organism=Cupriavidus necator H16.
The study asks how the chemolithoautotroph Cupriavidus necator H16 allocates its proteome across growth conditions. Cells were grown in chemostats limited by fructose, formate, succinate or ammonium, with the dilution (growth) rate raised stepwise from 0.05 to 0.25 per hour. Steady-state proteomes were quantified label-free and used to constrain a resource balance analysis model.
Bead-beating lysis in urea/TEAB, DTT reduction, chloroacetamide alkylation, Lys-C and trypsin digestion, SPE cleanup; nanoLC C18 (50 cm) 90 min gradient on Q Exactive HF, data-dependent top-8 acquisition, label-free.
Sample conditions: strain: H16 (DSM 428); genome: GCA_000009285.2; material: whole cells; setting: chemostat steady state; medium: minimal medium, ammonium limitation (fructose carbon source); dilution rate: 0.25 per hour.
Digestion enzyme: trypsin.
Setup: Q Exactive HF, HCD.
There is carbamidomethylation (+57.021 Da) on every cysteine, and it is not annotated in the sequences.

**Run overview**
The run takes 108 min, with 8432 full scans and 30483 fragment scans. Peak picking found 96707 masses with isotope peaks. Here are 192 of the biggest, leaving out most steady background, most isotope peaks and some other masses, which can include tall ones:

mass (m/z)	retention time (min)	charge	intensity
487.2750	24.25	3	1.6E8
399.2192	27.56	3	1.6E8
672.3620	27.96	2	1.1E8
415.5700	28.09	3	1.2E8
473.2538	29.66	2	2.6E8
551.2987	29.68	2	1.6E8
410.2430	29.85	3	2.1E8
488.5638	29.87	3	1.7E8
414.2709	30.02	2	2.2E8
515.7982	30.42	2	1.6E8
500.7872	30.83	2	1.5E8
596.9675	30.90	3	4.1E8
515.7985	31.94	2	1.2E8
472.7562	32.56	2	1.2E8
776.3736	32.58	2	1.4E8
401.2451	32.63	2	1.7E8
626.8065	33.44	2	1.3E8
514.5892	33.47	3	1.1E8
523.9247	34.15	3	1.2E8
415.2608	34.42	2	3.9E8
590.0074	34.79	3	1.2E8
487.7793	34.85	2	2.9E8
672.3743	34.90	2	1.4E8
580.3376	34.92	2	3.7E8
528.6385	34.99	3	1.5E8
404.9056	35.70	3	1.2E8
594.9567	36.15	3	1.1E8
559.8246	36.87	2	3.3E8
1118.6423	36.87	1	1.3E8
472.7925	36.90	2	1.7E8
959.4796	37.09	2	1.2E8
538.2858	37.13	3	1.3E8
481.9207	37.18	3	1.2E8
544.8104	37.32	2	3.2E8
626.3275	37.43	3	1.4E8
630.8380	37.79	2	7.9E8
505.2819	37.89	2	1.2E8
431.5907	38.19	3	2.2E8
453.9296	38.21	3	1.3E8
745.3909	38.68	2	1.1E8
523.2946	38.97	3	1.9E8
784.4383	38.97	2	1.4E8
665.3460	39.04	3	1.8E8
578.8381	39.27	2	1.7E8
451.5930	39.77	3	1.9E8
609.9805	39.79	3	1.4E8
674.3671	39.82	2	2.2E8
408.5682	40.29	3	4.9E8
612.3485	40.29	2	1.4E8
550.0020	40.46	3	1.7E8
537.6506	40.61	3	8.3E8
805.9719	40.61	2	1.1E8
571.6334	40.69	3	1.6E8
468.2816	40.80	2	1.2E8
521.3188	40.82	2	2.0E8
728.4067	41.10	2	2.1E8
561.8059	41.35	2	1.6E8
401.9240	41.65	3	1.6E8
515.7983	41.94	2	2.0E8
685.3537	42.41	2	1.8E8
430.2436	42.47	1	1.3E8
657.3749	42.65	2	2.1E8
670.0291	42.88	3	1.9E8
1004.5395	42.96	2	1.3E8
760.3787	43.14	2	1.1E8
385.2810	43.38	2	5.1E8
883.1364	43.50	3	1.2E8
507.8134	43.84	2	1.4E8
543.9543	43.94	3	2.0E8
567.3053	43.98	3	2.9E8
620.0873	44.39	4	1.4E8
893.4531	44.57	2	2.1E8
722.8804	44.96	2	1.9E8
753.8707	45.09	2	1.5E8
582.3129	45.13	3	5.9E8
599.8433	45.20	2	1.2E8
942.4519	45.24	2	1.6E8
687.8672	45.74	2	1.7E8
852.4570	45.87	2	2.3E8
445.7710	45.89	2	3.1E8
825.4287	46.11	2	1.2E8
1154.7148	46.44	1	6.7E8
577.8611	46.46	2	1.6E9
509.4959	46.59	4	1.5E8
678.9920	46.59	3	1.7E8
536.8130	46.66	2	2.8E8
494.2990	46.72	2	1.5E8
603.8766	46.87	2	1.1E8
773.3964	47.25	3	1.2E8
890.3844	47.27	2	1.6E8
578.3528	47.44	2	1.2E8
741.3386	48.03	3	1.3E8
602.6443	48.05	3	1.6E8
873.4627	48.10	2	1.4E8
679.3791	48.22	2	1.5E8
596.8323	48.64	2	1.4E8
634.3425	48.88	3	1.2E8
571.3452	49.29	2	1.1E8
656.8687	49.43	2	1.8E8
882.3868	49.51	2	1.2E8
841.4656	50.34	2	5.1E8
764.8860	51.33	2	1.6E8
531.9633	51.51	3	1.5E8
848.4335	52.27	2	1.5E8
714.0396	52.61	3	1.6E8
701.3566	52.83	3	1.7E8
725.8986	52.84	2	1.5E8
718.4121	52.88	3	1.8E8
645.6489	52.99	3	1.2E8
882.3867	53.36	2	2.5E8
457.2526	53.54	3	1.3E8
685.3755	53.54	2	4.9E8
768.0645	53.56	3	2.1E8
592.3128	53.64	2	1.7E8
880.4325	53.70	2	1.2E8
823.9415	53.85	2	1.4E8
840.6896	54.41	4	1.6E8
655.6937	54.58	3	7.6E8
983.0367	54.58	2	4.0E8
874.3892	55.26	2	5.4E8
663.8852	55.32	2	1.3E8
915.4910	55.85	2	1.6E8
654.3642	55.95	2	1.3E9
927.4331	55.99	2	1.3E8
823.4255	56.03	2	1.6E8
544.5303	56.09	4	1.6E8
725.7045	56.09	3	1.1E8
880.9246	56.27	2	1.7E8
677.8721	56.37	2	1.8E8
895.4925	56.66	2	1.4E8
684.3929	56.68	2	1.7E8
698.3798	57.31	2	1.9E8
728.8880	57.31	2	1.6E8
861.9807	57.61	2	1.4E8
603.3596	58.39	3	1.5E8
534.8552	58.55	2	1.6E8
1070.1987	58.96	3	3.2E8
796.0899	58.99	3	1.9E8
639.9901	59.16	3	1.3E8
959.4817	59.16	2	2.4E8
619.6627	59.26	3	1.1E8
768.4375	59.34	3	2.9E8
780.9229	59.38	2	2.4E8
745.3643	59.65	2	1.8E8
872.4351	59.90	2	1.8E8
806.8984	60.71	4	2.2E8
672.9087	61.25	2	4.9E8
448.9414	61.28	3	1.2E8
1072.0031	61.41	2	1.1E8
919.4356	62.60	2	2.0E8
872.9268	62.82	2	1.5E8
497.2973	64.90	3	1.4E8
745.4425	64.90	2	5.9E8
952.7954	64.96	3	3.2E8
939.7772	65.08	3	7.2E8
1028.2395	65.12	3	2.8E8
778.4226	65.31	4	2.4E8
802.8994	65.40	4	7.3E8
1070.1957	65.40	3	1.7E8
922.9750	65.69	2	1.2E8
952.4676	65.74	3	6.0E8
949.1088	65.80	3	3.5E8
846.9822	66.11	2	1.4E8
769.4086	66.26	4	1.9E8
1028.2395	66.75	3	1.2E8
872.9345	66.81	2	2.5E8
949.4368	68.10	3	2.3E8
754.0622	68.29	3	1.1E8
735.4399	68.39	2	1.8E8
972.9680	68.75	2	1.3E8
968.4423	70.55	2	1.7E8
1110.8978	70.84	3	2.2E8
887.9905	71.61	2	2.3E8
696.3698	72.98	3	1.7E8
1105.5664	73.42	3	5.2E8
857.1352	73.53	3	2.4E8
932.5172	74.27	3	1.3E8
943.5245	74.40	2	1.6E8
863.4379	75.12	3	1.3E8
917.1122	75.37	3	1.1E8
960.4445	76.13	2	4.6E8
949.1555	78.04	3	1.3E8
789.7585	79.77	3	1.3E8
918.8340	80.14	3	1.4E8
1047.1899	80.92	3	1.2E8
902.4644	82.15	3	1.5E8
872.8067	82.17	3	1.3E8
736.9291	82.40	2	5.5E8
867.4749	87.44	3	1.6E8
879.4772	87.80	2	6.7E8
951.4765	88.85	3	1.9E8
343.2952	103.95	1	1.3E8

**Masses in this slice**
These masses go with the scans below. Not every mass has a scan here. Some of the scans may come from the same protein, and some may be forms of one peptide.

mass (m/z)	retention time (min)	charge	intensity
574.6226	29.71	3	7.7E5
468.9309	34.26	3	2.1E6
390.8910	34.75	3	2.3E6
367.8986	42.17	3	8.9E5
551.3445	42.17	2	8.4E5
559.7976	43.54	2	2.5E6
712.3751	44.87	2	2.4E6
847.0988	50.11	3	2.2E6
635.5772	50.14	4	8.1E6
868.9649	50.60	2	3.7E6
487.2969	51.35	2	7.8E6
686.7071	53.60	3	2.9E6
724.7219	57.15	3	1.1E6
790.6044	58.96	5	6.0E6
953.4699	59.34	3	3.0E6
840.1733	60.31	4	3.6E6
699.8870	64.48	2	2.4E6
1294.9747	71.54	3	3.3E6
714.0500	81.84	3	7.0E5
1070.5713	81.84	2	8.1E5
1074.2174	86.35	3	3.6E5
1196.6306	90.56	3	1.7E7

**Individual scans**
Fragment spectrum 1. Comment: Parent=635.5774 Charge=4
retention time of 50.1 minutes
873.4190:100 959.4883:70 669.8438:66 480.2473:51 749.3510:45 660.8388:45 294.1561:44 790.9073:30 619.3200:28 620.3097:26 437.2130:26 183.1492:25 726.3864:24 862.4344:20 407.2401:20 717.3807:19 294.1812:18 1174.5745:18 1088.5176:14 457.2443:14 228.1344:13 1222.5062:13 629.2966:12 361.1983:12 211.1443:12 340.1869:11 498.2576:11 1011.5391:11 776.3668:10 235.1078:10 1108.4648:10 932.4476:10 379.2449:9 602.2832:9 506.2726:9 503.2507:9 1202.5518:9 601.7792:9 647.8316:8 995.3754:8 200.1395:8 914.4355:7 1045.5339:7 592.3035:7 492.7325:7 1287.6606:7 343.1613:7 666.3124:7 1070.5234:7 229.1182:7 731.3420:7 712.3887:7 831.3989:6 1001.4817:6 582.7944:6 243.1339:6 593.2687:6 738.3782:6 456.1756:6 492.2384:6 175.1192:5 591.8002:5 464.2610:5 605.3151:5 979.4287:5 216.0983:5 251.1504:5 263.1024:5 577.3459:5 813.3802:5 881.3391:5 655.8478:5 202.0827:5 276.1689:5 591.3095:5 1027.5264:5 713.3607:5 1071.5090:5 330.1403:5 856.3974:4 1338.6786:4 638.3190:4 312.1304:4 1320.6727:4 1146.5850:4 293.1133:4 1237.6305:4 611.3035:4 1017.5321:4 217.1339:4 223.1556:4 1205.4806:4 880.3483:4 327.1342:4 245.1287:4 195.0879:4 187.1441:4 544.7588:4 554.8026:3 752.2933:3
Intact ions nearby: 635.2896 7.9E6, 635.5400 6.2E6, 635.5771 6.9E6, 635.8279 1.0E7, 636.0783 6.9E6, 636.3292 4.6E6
Likeliest peptide: VGHIGLYRDPETLEPIEYYFK
Est. probability: 99%
Explained peaks: int PI-CO at 183.1492 | int GH at 195.0879 | int PI at 211.1443 | int HI-CO at 223.1556 | int LE at 243.1339 | int HI at 251.1504 | y2-H2O at 276.1689 | int EY at 293.1133 | b3 at 294.1561 | y2 at 294.1812 | int YY at 327.1342 | int LEP at 340.1869 | a4 at 379.2449 | b4 at 407.2401 | int EYY at 456.1756 | y3 at 457.2443 | b5 at 464.2610 | y7^2 at 480.2473 | int PIEY at 503.2507 | b9^2 at 506.2726 | b10^2 at 554.8026 | b6 at 577.3459 | y9-H2O^2 at 592.3035 | b11^2 at 619.3200 | y4 at 620.3097 | b12-H2O^2 at 660.8388 | int PIEYY at 666.3124 | b12^2 at 669.8438 | b13-H2O^2 at 717.3807 | b13^2 at 726.3864 | y5-H2O at 731.3420 | y5 at 749.3510 | b14^2 at 790.9073 | int PIEYYF at 813.3802 | y6 at 862.4344 | y7 at 959.4883 | b9 at 1011.5391 | y8-H2O at 1070.5234 | y8-NH3 at 1071.5090 | b11 at 1237.6305 | b12-H2O at 1320.6727 | b12 at 1338.6786
Probable second peptide in the scan: GGLDFMKDDENINSQPFMHWR, charge 4, m/z 635.04; its peaks: y1 at 175.1192 | b3 at 228.1344 | b4 at 343.1613 | y2 at 361.1983 | y3 at 498.2576 | y4 at 629.2966 | y5 at 776.3668 | y6 at 873.4190 | y7 at 1001.4817 | b10 at 1108.4648 | y9 at 1202.5518 | b11 at 1222.5062

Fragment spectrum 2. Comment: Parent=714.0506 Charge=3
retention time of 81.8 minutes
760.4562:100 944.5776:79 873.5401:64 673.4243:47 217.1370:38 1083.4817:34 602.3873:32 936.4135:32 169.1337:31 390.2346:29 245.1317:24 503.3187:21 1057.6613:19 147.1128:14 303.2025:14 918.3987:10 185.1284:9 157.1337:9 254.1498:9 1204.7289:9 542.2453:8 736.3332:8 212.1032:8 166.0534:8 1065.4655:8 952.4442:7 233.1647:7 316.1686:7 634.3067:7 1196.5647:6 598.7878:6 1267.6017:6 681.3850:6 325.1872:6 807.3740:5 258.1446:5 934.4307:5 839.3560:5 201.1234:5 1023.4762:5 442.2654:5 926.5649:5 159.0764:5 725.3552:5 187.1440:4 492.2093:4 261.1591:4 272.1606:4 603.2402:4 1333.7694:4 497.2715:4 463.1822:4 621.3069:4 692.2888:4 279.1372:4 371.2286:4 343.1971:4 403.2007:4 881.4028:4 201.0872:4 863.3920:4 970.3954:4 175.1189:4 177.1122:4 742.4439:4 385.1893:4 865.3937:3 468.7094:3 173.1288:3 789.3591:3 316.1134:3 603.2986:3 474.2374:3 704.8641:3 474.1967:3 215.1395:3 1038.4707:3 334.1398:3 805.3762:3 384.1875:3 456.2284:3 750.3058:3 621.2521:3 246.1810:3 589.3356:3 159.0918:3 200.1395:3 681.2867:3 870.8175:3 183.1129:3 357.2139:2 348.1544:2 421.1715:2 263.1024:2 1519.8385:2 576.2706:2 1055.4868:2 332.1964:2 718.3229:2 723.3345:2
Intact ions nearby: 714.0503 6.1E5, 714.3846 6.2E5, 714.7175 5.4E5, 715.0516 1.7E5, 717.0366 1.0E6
Likeliest peptide: LMASAFDAEFIALSAVLSGVK
Est. probability: 99%
Explained peaks: y1 at 147.1128 | int IA-CO at 157.1337 | int AS at 159.0764 | int LS-CO at 173.1288 | int LS-H2O at 183.1129 | int IA at 185.1284 | int AE at 201.0872 | int LS at 201.1234 | a2 at 217.1370 | int FI-CO at 233.1647 | b2 at 245.1317 | y2 at 246.1810 | int ALS-H2O at 254.1498 | int SAV at 258.1446 | int FI at 261.1591 | int FD at 263.1024 | int ALS at 272.1606 | y3 at 303.2025 | int DAE at 316.1134 | b3 at 316.1686 | int FIA at 332.1964 | int AFD at 334.1398 | int ALSA at 343.1971 | int AEF at 348.1544 | int VLSG at 357.2139 | int LSAV at 371.2286 | b4-H2O at 385.1893 | y4 at 390.2346 | b4 at 403.2007 | int SAFD at 421.1715 | b5-H2O at 456.2284 | int FDAE at 463.1822 | b5 at 474.2374 | y5 at 503.3187 | y6 at 602.3873 | b6-H2O at 603.2986 | b6 at 621.3069 | y7 at 673.4243 | b7-H2O at 718.3229 | b7 at 736.3332 | y8-H2O at 742.4439 | y8 at 760.4562 | b8-H2O at 789.3591 | b8 at 807.3740 | y9 at 873.5401 | b9-H2O at 918.3987 | y10-H2O at 926.5649 | b9 at 936.4135 | y10 at 944.5776 | a10 at 1055.4868 | y11 at 1057.6613 | b10-H2O at 1065.4655 | b10 at 1083.4817 | b11 at 1196.5647 | y12 at 1204.7289 | b12 at 1267.6017 | y13 at 1333.7694 | y15 at 1519.8385

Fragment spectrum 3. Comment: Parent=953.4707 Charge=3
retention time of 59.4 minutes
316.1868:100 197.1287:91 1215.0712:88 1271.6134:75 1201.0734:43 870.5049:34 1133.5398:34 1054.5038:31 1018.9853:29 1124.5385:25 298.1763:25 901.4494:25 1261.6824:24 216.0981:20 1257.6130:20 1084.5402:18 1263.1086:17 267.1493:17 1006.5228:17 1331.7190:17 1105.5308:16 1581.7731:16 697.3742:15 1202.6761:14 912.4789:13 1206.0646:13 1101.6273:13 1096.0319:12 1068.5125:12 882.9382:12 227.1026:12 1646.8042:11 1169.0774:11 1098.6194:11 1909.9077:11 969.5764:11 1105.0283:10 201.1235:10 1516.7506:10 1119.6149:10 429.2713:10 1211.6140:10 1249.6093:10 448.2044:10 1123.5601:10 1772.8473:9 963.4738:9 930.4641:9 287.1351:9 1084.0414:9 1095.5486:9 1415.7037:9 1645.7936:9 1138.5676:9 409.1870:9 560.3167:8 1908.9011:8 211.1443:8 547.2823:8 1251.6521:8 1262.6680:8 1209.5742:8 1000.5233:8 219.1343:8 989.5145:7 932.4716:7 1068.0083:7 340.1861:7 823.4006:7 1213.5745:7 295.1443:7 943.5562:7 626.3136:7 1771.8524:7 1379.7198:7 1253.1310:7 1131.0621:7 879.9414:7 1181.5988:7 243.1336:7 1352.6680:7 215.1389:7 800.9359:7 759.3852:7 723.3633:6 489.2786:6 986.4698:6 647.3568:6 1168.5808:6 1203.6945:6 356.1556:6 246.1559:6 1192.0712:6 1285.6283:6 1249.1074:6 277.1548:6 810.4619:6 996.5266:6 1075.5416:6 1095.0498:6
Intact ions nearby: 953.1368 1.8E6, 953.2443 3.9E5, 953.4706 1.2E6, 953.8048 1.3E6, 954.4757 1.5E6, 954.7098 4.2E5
Likeliest peptide: TNASFFDTLTLETGFNTDAIHAAATAR as its M+2 isotope
Est. probability: 90%
Explained peaks: b2 at 216.0981 | y2 at 246.1559 | b3 at 287.1351 | y7-H2O^2 at 340.1861 | b4-H2O at 356.1556 | y5 at 489.2786 | y6 at 560.3167 | y7 at 697.3742 | y8 at 810.4619 | y16^2 at 823.4006 | y17^2 at 879.9414 | y18^2 at 930.4641 | y10 at 996.5266 | y21^2 at 1095.0498 | y21^2 isotope at 1095.5486 | y22^2 at 1168.5808 | y22^2 isotope at 1169.0774 | y24^2 at 1285.6283 | y14 at 1415.7037 | y15 at 1516.7506 | b15 at 1645.7936 | b15 isotope at 1646.8042

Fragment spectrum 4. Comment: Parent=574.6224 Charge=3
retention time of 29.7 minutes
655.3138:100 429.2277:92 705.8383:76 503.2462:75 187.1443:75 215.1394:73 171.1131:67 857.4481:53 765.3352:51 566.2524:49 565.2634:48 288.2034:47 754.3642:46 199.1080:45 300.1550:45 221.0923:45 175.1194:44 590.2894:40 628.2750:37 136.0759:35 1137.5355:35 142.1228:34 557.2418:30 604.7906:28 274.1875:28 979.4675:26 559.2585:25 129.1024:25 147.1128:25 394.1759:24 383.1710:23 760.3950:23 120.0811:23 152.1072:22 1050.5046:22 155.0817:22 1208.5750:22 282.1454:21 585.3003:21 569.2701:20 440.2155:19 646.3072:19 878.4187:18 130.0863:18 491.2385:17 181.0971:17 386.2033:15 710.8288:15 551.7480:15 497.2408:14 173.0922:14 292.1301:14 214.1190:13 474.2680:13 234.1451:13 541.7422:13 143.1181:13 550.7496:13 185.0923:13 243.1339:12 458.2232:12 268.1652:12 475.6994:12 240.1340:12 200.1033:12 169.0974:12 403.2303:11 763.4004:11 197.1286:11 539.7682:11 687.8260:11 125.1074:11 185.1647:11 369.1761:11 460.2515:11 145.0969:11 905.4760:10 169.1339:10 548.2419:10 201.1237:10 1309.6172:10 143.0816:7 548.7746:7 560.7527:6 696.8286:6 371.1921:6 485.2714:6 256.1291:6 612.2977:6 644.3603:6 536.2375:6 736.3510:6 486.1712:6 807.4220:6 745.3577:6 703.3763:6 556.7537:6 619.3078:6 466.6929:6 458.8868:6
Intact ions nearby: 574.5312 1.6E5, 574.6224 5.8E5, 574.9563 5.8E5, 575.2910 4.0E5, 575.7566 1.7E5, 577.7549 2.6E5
Likeliest peptide: LTPTTASATLHAYCSK
Est. probability: 99%
Explained peaks: y1-H2O at 129.1024 | y1-NH3 at 130.0863 | Y immonium at 136.0759 | y1 at 147.1128 | a2 at 187.1443 | b2-H2O at 197.1286 | b2 at 215.1394 | y2 at 234.1451 | int TPT-H2O at 282.1454 | int TPT at 300.1550 | int PTTA at 371.1921 | y6^2 at 383.1710 | y3 at 394.1759 | int PTTAS at 458.2232 | y14^3 at 503.2462 | y4 at 557.2418 | y10-NH3^2 at 560.7527 | y10^2 at 569.2701 | y11^2 at 604.7906 | y5 at 628.2750 | y12-H2O^2 at 646.3072 | y12^2 at 655.3138 | y13-H2O^2 at 696.8286 | y13^2 at 705.8383 | y14-H2O^2 at 745.3577 | y14^2 at 754.3642 | y6 at 765.3352 | y7 at 878.4187 | y8 at 979.4675 | y9 at 1050.5046 | y10 at 1137.5355 | y11 at 1208.5750 | y12 at 1309.6172

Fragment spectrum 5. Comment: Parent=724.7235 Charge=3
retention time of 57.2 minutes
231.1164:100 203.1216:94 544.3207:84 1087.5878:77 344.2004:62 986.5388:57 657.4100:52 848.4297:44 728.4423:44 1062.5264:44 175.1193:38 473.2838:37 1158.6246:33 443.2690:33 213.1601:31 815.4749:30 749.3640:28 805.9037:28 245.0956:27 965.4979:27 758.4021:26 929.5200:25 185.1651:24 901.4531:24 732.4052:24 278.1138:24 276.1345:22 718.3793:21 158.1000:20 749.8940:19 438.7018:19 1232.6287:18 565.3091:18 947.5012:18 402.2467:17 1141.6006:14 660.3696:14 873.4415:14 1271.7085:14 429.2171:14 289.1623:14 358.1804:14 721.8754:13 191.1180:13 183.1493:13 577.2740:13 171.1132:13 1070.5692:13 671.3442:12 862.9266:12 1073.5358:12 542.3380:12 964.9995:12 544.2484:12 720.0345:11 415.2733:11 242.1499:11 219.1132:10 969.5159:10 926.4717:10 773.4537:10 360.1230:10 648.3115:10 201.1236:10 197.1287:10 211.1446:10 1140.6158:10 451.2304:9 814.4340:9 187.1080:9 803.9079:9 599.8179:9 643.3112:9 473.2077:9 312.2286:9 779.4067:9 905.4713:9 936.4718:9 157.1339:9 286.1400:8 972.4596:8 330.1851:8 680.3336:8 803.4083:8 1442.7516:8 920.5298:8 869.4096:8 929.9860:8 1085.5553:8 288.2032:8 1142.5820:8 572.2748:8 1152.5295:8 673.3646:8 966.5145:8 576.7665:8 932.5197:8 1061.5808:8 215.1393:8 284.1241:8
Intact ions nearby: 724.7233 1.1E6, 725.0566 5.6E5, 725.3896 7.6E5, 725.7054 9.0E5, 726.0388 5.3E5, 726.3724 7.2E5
Likeliest peptide: MVIVVDPM[Oxidation]LATGNSAIAALNR
Est. probability: 99%
Explained peaks: y1 at 175.1193 | int VI-CO at 185.1651 | a2 at 203.1216 | int VI at 213.1601 | b2 at 231.1164 | int PM[Oxidation] at 245.0956 | y2 at 289.1623 | int VIV at 312.2286 | b3 at 344.2004 | int PM[Oxidation]L at 358.1804 | int DPM[Oxidation] at 360.1230 | y3 at 402.2467 | a4 at 415.2733 | int PM[Oxidation]LA at 429.2171 | b4 at 443.2690 | int DPM[Oxidation]L at 473.2077 | y4 at 473.2838 | b5 at 542.3380 | y5 at 544.3207 | y6 at 657.4100 | y7 at 728.4423 | y15-NH3^2 at 749.8940 | y15^2 at 758.4021 | y8 at 815.4749 | b8 at 901.4531 | y9 at 929.5200 | y10-NH3 at 969.5159 | y10 at 986.5388 | y11-NH3 at 1070.5692 | y11 at 1087.5878 | y12-H2O at 1140.6158 | y12-NH3 at 1141.6006 | y12 at 1158.6246 | y13 at 1271.7085

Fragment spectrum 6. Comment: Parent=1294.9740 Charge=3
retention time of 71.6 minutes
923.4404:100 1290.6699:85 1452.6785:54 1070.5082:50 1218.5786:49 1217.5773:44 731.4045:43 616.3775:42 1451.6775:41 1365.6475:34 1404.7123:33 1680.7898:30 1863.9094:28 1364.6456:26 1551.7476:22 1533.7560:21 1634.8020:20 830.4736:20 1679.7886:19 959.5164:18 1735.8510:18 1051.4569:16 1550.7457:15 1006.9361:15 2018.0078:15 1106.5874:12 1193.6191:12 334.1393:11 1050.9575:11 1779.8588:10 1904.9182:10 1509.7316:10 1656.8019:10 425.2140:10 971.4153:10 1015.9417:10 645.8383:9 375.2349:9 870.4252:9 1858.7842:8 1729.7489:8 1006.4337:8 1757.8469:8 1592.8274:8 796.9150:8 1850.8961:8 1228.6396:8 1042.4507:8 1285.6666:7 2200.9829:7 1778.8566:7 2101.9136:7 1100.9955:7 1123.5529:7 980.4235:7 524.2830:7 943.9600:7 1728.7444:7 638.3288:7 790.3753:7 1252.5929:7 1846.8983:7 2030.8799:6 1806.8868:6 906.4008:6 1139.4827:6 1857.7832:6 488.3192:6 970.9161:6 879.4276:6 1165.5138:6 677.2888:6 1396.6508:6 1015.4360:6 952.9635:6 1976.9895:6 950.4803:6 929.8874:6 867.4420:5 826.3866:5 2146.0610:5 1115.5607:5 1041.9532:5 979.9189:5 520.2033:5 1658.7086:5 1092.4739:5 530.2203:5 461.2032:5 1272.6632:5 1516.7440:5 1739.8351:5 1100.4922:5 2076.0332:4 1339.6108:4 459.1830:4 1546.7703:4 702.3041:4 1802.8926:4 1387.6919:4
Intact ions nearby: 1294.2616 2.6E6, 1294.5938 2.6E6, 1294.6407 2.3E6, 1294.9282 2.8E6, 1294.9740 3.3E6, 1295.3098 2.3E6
Likeliest peptide: SQQDAFLPHVESGLFTFIGATTENPSFEVN[Deamidated]GALLSR as its M+2 isotope
Est. probability: 90%
Explained peaks: int DAF at 334.1393 | y3 at 375.2349 | b4 at 459.1830 | int PSFE at 461.2032 | y4 at 488.3192 | b5 at 530.2203 | y6 at 616.3775 | y12^2 at 645.8383 | b6 at 677.2888 | y7 at 731.4045 | b7 at 790.3753 | y8 at 830.4736 | b16-H2O^2 at 870.4252 | b16^2 at 879.4276 | b17-H2O^2 at 943.9600 | b17^2 at 952.9635 | y9 at 959.5164 | y10 at 1106.5874 | b10 at 1123.5529 | y11 at 1193.6191 | b11 at 1252.5929 | y12-H2O at 1272.6632 | y12 at 1290.6699 | y13-NH3 at 1387.6919 | b13 at 1396.6508 | y13 at 1404.7123 | b14 at 1509.7316 | y14 at 1533.7560 | y15 at 1634.8020 | b15 at 1656.8019 | y16 at 1735.8510 | b16-H2O at 1739.8351 | b16 at 1757.8469 | y17 at 1806.8868 | y18 at 1863.9094 | b17 at 1904.9182 | y19 at 1976.9895 | b18 at 2018.0078 | b20 at 2146.0610

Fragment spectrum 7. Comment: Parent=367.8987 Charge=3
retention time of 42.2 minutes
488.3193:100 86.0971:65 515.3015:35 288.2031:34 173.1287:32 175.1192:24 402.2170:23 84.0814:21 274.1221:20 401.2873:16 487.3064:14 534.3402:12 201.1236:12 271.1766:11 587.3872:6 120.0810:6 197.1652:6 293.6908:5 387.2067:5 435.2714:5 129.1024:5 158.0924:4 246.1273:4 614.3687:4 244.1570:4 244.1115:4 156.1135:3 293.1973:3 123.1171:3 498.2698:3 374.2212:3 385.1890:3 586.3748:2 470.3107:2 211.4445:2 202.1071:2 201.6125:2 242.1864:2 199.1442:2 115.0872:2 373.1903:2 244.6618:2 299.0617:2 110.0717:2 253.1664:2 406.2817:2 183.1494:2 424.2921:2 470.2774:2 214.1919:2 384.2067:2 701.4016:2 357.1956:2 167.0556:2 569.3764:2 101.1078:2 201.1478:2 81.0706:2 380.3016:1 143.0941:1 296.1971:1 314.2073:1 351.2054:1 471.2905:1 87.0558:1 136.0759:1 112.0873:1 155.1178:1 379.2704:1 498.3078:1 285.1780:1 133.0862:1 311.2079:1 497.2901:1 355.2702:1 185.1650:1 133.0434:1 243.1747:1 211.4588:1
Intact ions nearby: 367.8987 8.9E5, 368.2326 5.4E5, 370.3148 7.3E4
Likeliest peptide: KLCLVSILR
Est. probability: 99%
Explained peaks: K-NH3 immonium at 84.0814 | L/I immonium at 86.0971 | a1 at 101.1078 | R-NH3 immonium at 112.0873 | C(cam) immonium at 133.0434 | y1-NH3 at 158.0924 | int SI-CO at 173.1287 | y1 at 175.1192 | int SI at 201.1236 | y3^2 at 201.1478 | b3^2 at 201.6125 | a2 at 214.1919 | b2 at 242.1864 | y4^2 at 244.6618 | int LC-CO at 246.1273 | y2-NH3 at 271.1766 | int LC at 274.1221 | y2 at 288.2031 | int SIL-H2O at 296.1971 | int SIL at 314.2073 | b6^2 at 351.2054 | int CLV at 373.1903 | a3 at 374.2212 | b3-H2O at 384.2067 | b3-NH3 at 385.1890 | int LCL at 387.2067 | y3 at 401.2873 | b3 at 402.2170 | y4-H2O at 470.3107 | y4-NH3 at 471.2905 | a4 at 487.3064 | y4 at 488.3193 | b4-H2O at 497.2901 | b4-NH3 at 498.2698 | b4 at 515.3015 | y5-H2O at 569.3764 | a5 at 586.3748 | y5 at 587.3872 | b5 at 614.3687 | b6 at 701.4016

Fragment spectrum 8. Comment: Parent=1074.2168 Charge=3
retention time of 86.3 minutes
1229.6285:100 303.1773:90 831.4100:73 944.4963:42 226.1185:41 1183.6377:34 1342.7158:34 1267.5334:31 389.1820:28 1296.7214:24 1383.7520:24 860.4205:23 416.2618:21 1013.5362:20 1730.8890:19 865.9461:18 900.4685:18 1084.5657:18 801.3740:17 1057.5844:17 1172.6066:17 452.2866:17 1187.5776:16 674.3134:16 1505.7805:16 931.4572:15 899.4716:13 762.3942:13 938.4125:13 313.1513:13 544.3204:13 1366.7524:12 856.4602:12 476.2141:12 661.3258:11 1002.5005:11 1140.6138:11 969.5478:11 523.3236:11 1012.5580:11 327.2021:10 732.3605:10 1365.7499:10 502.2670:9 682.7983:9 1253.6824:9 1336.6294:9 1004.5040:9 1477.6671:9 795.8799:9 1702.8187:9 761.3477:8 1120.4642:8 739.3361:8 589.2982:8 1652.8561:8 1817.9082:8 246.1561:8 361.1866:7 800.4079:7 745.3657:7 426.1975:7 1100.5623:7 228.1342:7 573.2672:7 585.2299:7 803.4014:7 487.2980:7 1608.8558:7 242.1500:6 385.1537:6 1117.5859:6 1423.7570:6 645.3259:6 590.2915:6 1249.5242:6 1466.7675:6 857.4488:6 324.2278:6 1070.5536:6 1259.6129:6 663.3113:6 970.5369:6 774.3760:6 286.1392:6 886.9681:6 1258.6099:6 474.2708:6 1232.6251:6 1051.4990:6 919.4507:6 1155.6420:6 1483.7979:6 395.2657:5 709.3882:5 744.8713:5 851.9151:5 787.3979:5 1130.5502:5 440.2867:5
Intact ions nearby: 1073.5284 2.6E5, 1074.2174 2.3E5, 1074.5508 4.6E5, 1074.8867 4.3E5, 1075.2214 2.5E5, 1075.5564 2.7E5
Likeliest peptide: no peptide assigned

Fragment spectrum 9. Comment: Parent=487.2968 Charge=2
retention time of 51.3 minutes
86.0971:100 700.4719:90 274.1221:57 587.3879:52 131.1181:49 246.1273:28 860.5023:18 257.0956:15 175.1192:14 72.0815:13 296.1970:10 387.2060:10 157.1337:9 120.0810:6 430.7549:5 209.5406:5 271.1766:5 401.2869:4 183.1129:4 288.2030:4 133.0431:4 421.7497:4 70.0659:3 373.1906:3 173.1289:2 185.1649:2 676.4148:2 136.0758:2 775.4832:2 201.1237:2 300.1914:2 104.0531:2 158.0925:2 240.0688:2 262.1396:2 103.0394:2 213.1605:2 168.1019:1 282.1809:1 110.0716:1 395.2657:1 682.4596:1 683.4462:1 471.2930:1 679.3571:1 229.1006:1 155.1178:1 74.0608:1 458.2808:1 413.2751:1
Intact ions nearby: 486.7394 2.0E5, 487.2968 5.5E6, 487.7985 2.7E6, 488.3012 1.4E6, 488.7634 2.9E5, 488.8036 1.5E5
Compared with scan 7, the neutral mass is about 128.10 Da lighter. Recurring here: that scan's y1, y2, y3 and y5. Shifted by that mass: that scan's b3 to 274.1221 (b2 here), b4 to 387.2060 (b3 here).
Likeliest peptide: LCLVSILR
Est. probability: 99%
Explained peaks: V immonium at 72.0815 | L/I immonium at 86.0971 | C(cam) immonium at 133.0431 | y1-NH3 at 158.0925 | int SI-CO at 173.1289 | y1 at 175.1192 | int SI-H2O at 183.1129 | int LV-CO at 185.1649 | int SI at 201.1237 | int LV at 213.1605 | a2 at 246.1273 | y2-NH3 at 271.1766 | b2 at 274.1221 | int LVS-H2O at 282.1809 | y2 at 288.2030 | int LVS at 300.1914 | int CLV at 373.1906 | b3 at 387.2060 | y3 at 401.2869 | int LVSI at 413.2751 | y7-H2O^2 at 421.7497 | y7^2 at 430.7549 | y4-NH3 at 471.2930 | y5 at 587.3879 | y6-H2O at 682.4596 | y6-NH3 at 683.4462 | y6 at 700.4719 | y7 at 860.5023

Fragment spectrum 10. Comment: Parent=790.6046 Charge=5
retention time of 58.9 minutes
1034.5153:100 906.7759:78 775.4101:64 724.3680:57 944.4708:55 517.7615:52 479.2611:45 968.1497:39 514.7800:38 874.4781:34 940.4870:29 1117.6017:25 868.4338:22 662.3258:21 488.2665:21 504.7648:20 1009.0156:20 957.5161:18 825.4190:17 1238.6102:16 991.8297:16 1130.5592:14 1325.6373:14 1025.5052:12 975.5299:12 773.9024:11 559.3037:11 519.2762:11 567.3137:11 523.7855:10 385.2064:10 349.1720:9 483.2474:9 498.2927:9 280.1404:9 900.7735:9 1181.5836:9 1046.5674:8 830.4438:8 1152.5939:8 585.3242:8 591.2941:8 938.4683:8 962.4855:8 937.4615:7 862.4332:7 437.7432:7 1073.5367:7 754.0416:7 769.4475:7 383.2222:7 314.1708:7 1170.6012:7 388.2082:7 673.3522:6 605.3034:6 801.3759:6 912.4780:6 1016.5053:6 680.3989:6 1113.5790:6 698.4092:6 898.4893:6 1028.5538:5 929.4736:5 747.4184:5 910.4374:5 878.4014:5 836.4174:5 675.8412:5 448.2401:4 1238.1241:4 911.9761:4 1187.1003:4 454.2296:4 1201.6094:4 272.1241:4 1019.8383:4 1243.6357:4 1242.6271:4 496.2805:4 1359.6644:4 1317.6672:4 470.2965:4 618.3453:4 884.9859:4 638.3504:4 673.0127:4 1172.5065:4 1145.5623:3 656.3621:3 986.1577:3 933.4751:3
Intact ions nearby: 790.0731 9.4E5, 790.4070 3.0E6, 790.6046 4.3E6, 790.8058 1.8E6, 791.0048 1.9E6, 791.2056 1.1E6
Likeliest peptide: AAHPEVGIVTAAIDETLNEHGYIVPGLGDAGDRLYGTR as its M+1 isotope
Est. probability: 99%
Explained peaks: b3 at 280.1404 | y6^2 at 383.2222 | b8^2 at 388.2082 | b9^2 at 437.7432 | b10-H2O^2 at 479.2611 | y14^3 at 483.2474 | b10^2 at 488.2665 | int PEVGI at 496.2805 | y9^2 at 504.7648 | b11-H2O^2 at 514.7800 | b11^2 at 523.7855 | b12^2 at 559.3037 | b6 at 605.3034 | b7 at 662.3258 | y19^3 at 673.0127 | y19^3 isotope at 673.3522 | y13^2 at 675.8412 | y14^2 at 724.3680 | a8 at 747.4184 | y21^3 at 754.0416 | y15^2 at 773.9024 | b8 at 775.4101 | y23^3 at 825.4190 | y16^2 at 830.4438 | y24^3 at 868.4338 | b9 at 874.4781 | y25^3 at 906.7759 | y17^2 at 911.9761 | y17^2 isotope at 912.4780 | y18^2 at 940.4870 | y26^3 at 944.4708 | b10-H2O at 957.5161 | y27^3 at 968.1497 | b10 at 975.5299 | y28^3 at 991.8297 | y19^2 at 1009.0156 | y29^3 at 1025.5052 | b11-H2O at 1028.5538 | b11 at 1046.5674 | y20^2 at 1073.5367 | b12 at 1117.6017 | y21^2 at 1130.5592 | y22^2 at 1187.1003 | b23^2 at 1201.6094 | b24-NH3^2 at 1242.6271 | y25^2 at 1359.6644

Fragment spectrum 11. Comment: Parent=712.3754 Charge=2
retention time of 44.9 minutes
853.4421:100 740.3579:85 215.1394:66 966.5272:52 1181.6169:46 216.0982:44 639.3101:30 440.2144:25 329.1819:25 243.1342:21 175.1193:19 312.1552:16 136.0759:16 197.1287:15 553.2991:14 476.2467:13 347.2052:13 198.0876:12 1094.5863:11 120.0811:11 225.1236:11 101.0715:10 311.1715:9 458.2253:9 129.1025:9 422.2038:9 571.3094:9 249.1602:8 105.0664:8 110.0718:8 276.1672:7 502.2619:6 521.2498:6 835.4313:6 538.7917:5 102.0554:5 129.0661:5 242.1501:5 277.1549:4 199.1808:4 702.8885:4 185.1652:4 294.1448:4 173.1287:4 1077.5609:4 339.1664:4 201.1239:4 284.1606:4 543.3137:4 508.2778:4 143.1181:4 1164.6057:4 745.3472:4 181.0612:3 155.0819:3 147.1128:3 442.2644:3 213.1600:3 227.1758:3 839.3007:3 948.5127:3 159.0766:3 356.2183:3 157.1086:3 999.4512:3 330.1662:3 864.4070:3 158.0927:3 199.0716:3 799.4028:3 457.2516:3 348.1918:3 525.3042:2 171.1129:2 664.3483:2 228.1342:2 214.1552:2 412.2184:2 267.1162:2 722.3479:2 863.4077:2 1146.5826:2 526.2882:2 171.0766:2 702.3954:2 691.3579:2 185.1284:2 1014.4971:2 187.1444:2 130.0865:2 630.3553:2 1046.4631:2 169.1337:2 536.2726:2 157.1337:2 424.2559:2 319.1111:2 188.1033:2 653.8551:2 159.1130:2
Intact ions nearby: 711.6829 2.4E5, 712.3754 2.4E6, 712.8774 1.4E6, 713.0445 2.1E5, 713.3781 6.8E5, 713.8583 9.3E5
Likeliest peptide: EISQLLTYEATR
Est. probability: 99%
Explained peaks: Q immonium at 101.0715 | a1 at 102.0554 | Y immonium at 136.0759 | y1-H2O at 157.1086 | y1-NH3 at 158.0927 | int IS-CO at 173.1287 | y1 at 175.1193 | int SQ-CO at 188.1033 | int SQ-H2O at 198.0876 | int LL-CO at 199.1808 | int IS at 201.1239 | int QL-CO at 214.1552 | a2 at 215.1394 | int SQ at 216.0982 | b2-H2O at 225.1236 | int LL at 227.1758 | int QL at 242.1501 | b2 at 243.1342 | y2 at 276.1672 | int ISQ-H2O at 311.1715 | b3-H2O at 312.1552 | int ISQ at 329.1819 | b3 at 330.1662 | y3 at 347.2052 | b4-H2O at 440.2144 | int ISQL at 442.2644 | b4 at 458.2253 | y4 at 476.2467 | y9-H2O^2 at 538.7917 | a5 at 543.3137 | b5-H2O at 553.2991 | b5 at 571.3094 | y5 at 639.3101 | y6-H2O at 722.3479 | y6 at 740.3579 | y7-H2O at 835.4313 | y7 at 853.4421 | b8 at 948.5127 | y8 at 966.5272 | y9 at 1094.5863 | y10 at 1181.6169

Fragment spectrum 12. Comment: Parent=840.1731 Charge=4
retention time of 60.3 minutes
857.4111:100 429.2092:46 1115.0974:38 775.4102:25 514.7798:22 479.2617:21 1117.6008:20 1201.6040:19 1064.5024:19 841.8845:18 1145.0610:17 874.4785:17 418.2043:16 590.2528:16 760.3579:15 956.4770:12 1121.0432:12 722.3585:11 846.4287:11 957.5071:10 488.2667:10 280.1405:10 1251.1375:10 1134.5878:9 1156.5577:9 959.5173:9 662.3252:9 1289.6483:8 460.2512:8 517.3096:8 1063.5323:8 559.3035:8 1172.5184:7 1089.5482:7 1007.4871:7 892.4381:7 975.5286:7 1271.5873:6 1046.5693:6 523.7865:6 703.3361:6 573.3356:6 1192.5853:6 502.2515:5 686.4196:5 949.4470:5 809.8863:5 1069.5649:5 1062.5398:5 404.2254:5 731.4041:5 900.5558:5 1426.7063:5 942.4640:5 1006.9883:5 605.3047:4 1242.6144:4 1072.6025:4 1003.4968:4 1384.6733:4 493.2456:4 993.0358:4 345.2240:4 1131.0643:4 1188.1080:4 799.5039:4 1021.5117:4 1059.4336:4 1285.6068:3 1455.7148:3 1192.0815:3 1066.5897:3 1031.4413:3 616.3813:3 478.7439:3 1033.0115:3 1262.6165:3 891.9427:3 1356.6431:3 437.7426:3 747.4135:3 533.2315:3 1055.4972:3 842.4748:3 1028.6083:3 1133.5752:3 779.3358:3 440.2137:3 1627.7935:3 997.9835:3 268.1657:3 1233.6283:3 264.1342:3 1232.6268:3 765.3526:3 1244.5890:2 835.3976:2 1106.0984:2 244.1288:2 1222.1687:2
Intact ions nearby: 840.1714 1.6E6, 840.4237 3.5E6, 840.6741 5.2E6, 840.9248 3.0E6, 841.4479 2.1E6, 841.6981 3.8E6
Likeliest peptide: AAHPEVGIVTAAIDETLNEHGYIVPGLGDAGDR
Est. probability: 99%
Explained peaks: int TAA at 244.1288 | int PGL at 268.1657 | b3 at 280.1405 | y4 at 418.2043 | y9^2 at 429.2092 | b9^2 at 437.7426 | int PGLGD at 440.2137 | y10^2 at 478.7439 | b10-H2O^2 at 479.2617 | b10^2 at 488.2667 | b11-H2O^2 at 514.7798 | b11^2 at 523.7865 | y5 at 533.2315 | b12^2 at 559.3035 | y6 at 590.2528 | b6 at 605.3047 | b7 at 662.3252 | y7 at 703.3361 | a8 at 747.4135 | y8 at 760.3579 | b8 at 775.4102 | y16^2 at 835.3976 | y9 at 857.4111 | b9 at 874.4785 | y17^2 at 891.9427 | y18^2 at 942.4640 | y10 at 956.4770 | b10-H2O at 957.5071 | b10 at 975.5286 | y19-H2O^2 at 997.9835 | y19^2 at 1006.9883 | y19^2 isotope at 1007.4871 | b11 at 1046.5693 | y20-H2O^2 at 1055.4972 | b21^2 at 1063.5323 | y20^2 at 1064.5024 | y11 at 1069.5649 | b12 at 1117.6008 | y21^2 at 1121.0432 | b22^2 at 1145.0610 | y22^2 at 1156.5577 | y23^2 at 1192.0815 | y23^2 isotope at 1192.5853 | b23^2 at 1201.6040 | y12 at 1232.6268 | y12 isotope at 1233.6283 | y24^2 at 1242.6144 | b24^2 at 1251.1375 | y13 at 1289.6483 | y14 at 1426.7063

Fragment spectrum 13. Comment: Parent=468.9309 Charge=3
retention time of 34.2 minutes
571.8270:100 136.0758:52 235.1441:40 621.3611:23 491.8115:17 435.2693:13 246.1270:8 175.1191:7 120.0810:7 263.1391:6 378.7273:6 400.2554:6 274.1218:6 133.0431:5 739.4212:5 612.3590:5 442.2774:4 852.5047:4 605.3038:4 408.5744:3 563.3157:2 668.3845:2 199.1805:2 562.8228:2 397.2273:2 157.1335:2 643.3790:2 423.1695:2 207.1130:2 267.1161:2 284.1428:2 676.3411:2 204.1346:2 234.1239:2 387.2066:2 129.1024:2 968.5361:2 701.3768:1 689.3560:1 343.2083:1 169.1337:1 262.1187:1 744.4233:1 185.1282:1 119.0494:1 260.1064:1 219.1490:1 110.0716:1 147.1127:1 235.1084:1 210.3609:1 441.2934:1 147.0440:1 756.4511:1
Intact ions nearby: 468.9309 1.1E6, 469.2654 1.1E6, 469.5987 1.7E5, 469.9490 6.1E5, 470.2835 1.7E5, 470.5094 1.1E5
Likeliest peptide: YVCLIASRPGLR
Est. probability: 99%
Explained peaks: C(cam) immonium at 133.0431 | Y immonium at 136.0758 | int IA-CO at 157.1335 | y1 at 175.1191 | int IA at 185.1282 | a2 at 235.1441 | int CL-CO at 246.1270 | int VC at 260.1064 | b2 at 263.1391 | int CL at 274.1218 | y6^2 at 343.2083 | y7^2 at 378.7273 | int CLI at 387.2066 | b3 at 423.1695 | y8^2 at 435.2693 | y4 at 442.2774 | y9^2 at 491.8115 | y10-H2O^2 at 562.8228 | y10-NH3^2 at 563.3157 | y10^2 at 571.8270 | y11-H2O^2 at 612.3590 | y11^2 at 621.3611 | y6-NH3 at 668.3845 | y7-NH3 at 739.4212 | y7 at 756.4511 | y8-NH3 at 852.5047

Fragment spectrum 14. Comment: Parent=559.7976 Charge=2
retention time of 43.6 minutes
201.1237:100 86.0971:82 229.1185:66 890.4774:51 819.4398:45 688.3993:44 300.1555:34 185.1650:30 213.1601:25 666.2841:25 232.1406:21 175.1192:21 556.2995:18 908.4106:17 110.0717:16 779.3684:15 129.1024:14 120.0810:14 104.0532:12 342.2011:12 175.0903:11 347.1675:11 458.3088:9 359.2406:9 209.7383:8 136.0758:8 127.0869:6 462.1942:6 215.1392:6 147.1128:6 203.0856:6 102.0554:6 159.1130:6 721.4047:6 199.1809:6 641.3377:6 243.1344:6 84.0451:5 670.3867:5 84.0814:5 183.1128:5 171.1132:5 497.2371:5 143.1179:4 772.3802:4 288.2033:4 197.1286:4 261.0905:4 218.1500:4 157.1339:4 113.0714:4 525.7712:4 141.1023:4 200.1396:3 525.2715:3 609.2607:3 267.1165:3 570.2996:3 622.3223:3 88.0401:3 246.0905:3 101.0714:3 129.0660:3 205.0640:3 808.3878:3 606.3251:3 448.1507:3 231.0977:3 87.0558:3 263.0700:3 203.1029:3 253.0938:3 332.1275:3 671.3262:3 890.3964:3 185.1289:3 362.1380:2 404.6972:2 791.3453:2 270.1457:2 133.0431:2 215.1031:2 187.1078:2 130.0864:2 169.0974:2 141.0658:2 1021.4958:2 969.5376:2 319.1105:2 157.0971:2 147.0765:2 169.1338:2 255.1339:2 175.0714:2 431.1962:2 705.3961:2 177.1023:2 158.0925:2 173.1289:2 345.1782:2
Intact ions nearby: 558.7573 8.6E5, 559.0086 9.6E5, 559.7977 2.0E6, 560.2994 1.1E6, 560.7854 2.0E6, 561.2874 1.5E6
Likeliest peptide: DLAMETVAIR
Est. probability: 99%
Explained peaks: E-H2O immonium at 84.0451 | L/I immonium at 86.0971 | a1 at 88.0401 | E immonium at 102.0554 | M immonium at 104.0532 | int VA-CO at 143.1179 | int LA-CO at 157.1339 | y1-NH3 at 158.0925 | int VA at 171.1132 | int AM-CO at 175.0903 | y1 at 175.1192 | int LA at 185.1289 | a2 at 201.1237 | int AM at 203.0856 | int ET-CO at 203.1029 | b2 at 229.1185 | int ET at 231.0977 | int ME at 261.0905 | y2 at 288.2033 | b3 at 300.1555 | int AME at 332.1275 | y3 at 359.2406 | int MET at 362.1380 | b4 at 431.1962 | y4 at 458.3088 | y6-H2O at 670.3867 | y6 at 688.3993 | y7 at 819.4398 | y8 at 890.4774

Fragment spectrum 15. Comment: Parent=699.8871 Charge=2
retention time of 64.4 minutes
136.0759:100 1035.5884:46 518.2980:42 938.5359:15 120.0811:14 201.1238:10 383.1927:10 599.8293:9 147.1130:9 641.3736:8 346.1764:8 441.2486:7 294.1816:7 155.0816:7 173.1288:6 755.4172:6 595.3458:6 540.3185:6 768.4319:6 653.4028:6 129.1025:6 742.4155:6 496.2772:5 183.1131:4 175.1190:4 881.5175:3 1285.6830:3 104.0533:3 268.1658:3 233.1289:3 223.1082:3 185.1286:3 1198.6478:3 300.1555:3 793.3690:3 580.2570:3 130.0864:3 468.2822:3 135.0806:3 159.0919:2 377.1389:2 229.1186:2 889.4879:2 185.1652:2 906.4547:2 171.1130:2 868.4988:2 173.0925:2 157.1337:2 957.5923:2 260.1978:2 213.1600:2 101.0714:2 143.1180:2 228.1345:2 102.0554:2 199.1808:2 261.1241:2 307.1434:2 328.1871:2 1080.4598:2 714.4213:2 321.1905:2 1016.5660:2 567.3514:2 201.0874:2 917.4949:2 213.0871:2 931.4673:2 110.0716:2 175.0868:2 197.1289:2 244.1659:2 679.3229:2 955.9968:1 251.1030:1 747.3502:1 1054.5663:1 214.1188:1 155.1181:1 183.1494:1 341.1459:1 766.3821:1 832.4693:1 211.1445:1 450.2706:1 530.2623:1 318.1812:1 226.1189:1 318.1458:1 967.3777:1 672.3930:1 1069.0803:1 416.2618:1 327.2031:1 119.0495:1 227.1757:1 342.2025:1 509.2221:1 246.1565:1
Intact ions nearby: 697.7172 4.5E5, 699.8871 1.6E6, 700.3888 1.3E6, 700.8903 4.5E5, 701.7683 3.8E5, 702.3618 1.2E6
Likeliest peptide: LSYPGLDIVFFK
Est. probability: 99%
Explained peaks: F immonium at 120.0811 | y1-H2O at 129.1025 | y1-NH3 at 130.0864 | Y immonium at 136.0759 | int GL-CO at 143.1180 | y1 at 147.1130 | int PG at 155.0816 | int GL at 171.1130 | a2 at 173.1288 | b2-H2O at 183.1131 | int IV-CO at 185.1652 | b2 at 201.1238 | int IV at 213.1600 | int SY-CO at 223.1082 | int LD at 229.1186 | int YP-CO at 233.1289 | int SY at 251.1030 | int YP at 261.1241 | int PGL at 268.1658 | y2 at 294.1816 | int YPG at 318.1458 | int DIV at 328.1871 | int LDI at 342.2025 | b3-H2O at 346.1764 | int PGLD at 383.1927 | y3 at 441.2486 | int PGLDI at 496.2772 | y9^2 at 518.2980 | y4 at 540.3185 | int PGLDIV at 595.3458 | y10^2 at 599.8293 | y5 at 653.4028 | y6 at 768.4319 | y7 at 881.5175 | y8 at 938.5359 | y9 at 1035.5884 | y10 at 1198.6478 | y11 at 1285.6830

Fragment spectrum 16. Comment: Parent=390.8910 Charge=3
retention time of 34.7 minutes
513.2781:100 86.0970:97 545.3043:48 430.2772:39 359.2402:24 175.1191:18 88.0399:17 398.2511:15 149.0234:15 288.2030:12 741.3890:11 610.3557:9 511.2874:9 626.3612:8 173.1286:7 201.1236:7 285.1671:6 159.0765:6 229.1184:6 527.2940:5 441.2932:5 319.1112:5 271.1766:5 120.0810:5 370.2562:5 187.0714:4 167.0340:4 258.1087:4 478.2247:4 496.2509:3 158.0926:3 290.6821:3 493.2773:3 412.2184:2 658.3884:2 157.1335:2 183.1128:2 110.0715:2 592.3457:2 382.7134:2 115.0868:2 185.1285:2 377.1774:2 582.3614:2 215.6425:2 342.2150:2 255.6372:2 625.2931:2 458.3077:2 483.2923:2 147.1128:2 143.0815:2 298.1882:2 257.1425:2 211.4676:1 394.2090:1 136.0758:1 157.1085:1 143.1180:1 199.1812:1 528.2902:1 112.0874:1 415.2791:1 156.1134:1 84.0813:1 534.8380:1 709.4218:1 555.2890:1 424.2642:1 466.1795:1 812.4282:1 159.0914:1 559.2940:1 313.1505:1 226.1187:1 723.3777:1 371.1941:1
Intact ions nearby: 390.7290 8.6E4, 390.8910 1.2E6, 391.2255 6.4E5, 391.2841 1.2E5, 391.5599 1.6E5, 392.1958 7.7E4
Likeliest peptide: RAGLDIDAALR
Est. probability: 99%
Explained peaks: L/I immonium at 86.0970 | D immonium at 88.0399 | R-NH3 immonium at 112.0874 | int AA-CO at 115.0868 | int AA at 143.0815 | y1-H2O at 157.1085 | int AL-CO at 157.1335 | y1-NH3 at 158.0926 | int DA-CO at 159.0765 | y1 at 175.1191 | int AL at 185.1285 | int DA at 187.0714 | int LD-CO at 201.1236 | y4^2 at 215.6425 | int LD at 229.1184 | b5^2 at 257.1425 | int DAA at 258.1087 | y2-NH3 at 271.1766 | b3 at 285.1671 | y2 at 288.2030 | y3-NH3 at 342.2150 | y3 at 359.2402 | a4 at 370.2562 | b7^2 at 371.1941 | b4 at 398.2511 | y4 at 430.2772 | b5-NH3 at 496.2509 | b5 at 513.2781 | y5-H2O at 527.2940 | y5 at 545.3043 | b6 at 626.3612 | y6 at 658.3884 | b7-H2O at 723.3777 | b7 at 741.3890 | b8 at 812.4282

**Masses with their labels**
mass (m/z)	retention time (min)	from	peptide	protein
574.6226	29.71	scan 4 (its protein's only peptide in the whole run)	LTPTTASATLHAYCSK	DUF1845 domain-containing protein (A0AAF1D5T3) (rests on one peptide)
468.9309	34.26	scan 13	YVCLIASRPGLR	upp
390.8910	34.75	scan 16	RAGLDIDAALR	PHG316
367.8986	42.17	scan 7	KLCLVSILR	upp
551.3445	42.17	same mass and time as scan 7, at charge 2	KLCLVSILR	upp
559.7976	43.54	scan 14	DLAMETVAIR	upp
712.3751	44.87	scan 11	EISQLLTYEATR	upp
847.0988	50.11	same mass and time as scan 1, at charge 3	VGHIGLYRDPETLEPIEYYFK	upp
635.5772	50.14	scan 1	VGHIGLYRDPETLEPIEYYFK	upp
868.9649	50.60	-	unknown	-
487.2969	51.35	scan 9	LCLVSILR	upp
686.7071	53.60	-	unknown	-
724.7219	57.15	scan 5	MVIVVDPM[Oxidation]LATGNSAIAALNR	upp
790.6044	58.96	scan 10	AAHPEVGIVTAAIDETLNEHGYIVPGLGDAGDRLYGTR as its M+1 isotope	upp
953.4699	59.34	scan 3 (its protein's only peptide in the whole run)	TNASFFDTLTLETGFNTDAIHAAATAR as its M+2 isotope	gcvP (rests on one peptide)
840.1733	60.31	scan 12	AAHPEVGIVTAAIDETLNEHGYIVPGLGDAGDR	upp
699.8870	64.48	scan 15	LSYPGLDIVFFK	PHG316
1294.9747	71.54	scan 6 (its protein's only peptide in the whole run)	SQQDAFLPHVESGLFTFIGATTENPSFEVN[Deamidated]GALLSR as its M+2 isotope	Replication-associated recombination protein A (Q0KDL0) (rests on one peptide)
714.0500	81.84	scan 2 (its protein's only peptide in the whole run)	LMASAFDAEFIALSAVLSGVK	Replication-associated recombination protein A (Q0KDL0) (rests on one peptide)
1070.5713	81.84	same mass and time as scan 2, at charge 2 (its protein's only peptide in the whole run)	LMASAFDAEFIALSAVLSGVK	Replication-associated recombination protein A (Q0KDL0) (rests on one peptide)
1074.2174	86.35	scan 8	unknown	-
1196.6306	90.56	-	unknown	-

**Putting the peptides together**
- Scans 1, 5, 7, 9, 10, 11, 12, 13 and 14: 9 peptides of Uracil phosphoribosyltransferase (upp, A0AAE5ZLC1). These scans cover residues 54-75, 90-98, 116-136, 145-165, 176-187 and 191-228 of its 228 residues.
- Scans 2 and 6: 2 peptides of Replication-associated recombination protein A (H16_A0763, Q0KDL0). These scans cover residues 70-90 and 122-157 of its 455 residues.
- Scans 15 and 16: 2 peptides of Uncharacterized protein (PHG316, Q7WX26). These scans cover residues 89-99 and 219-230 of its 261 residues.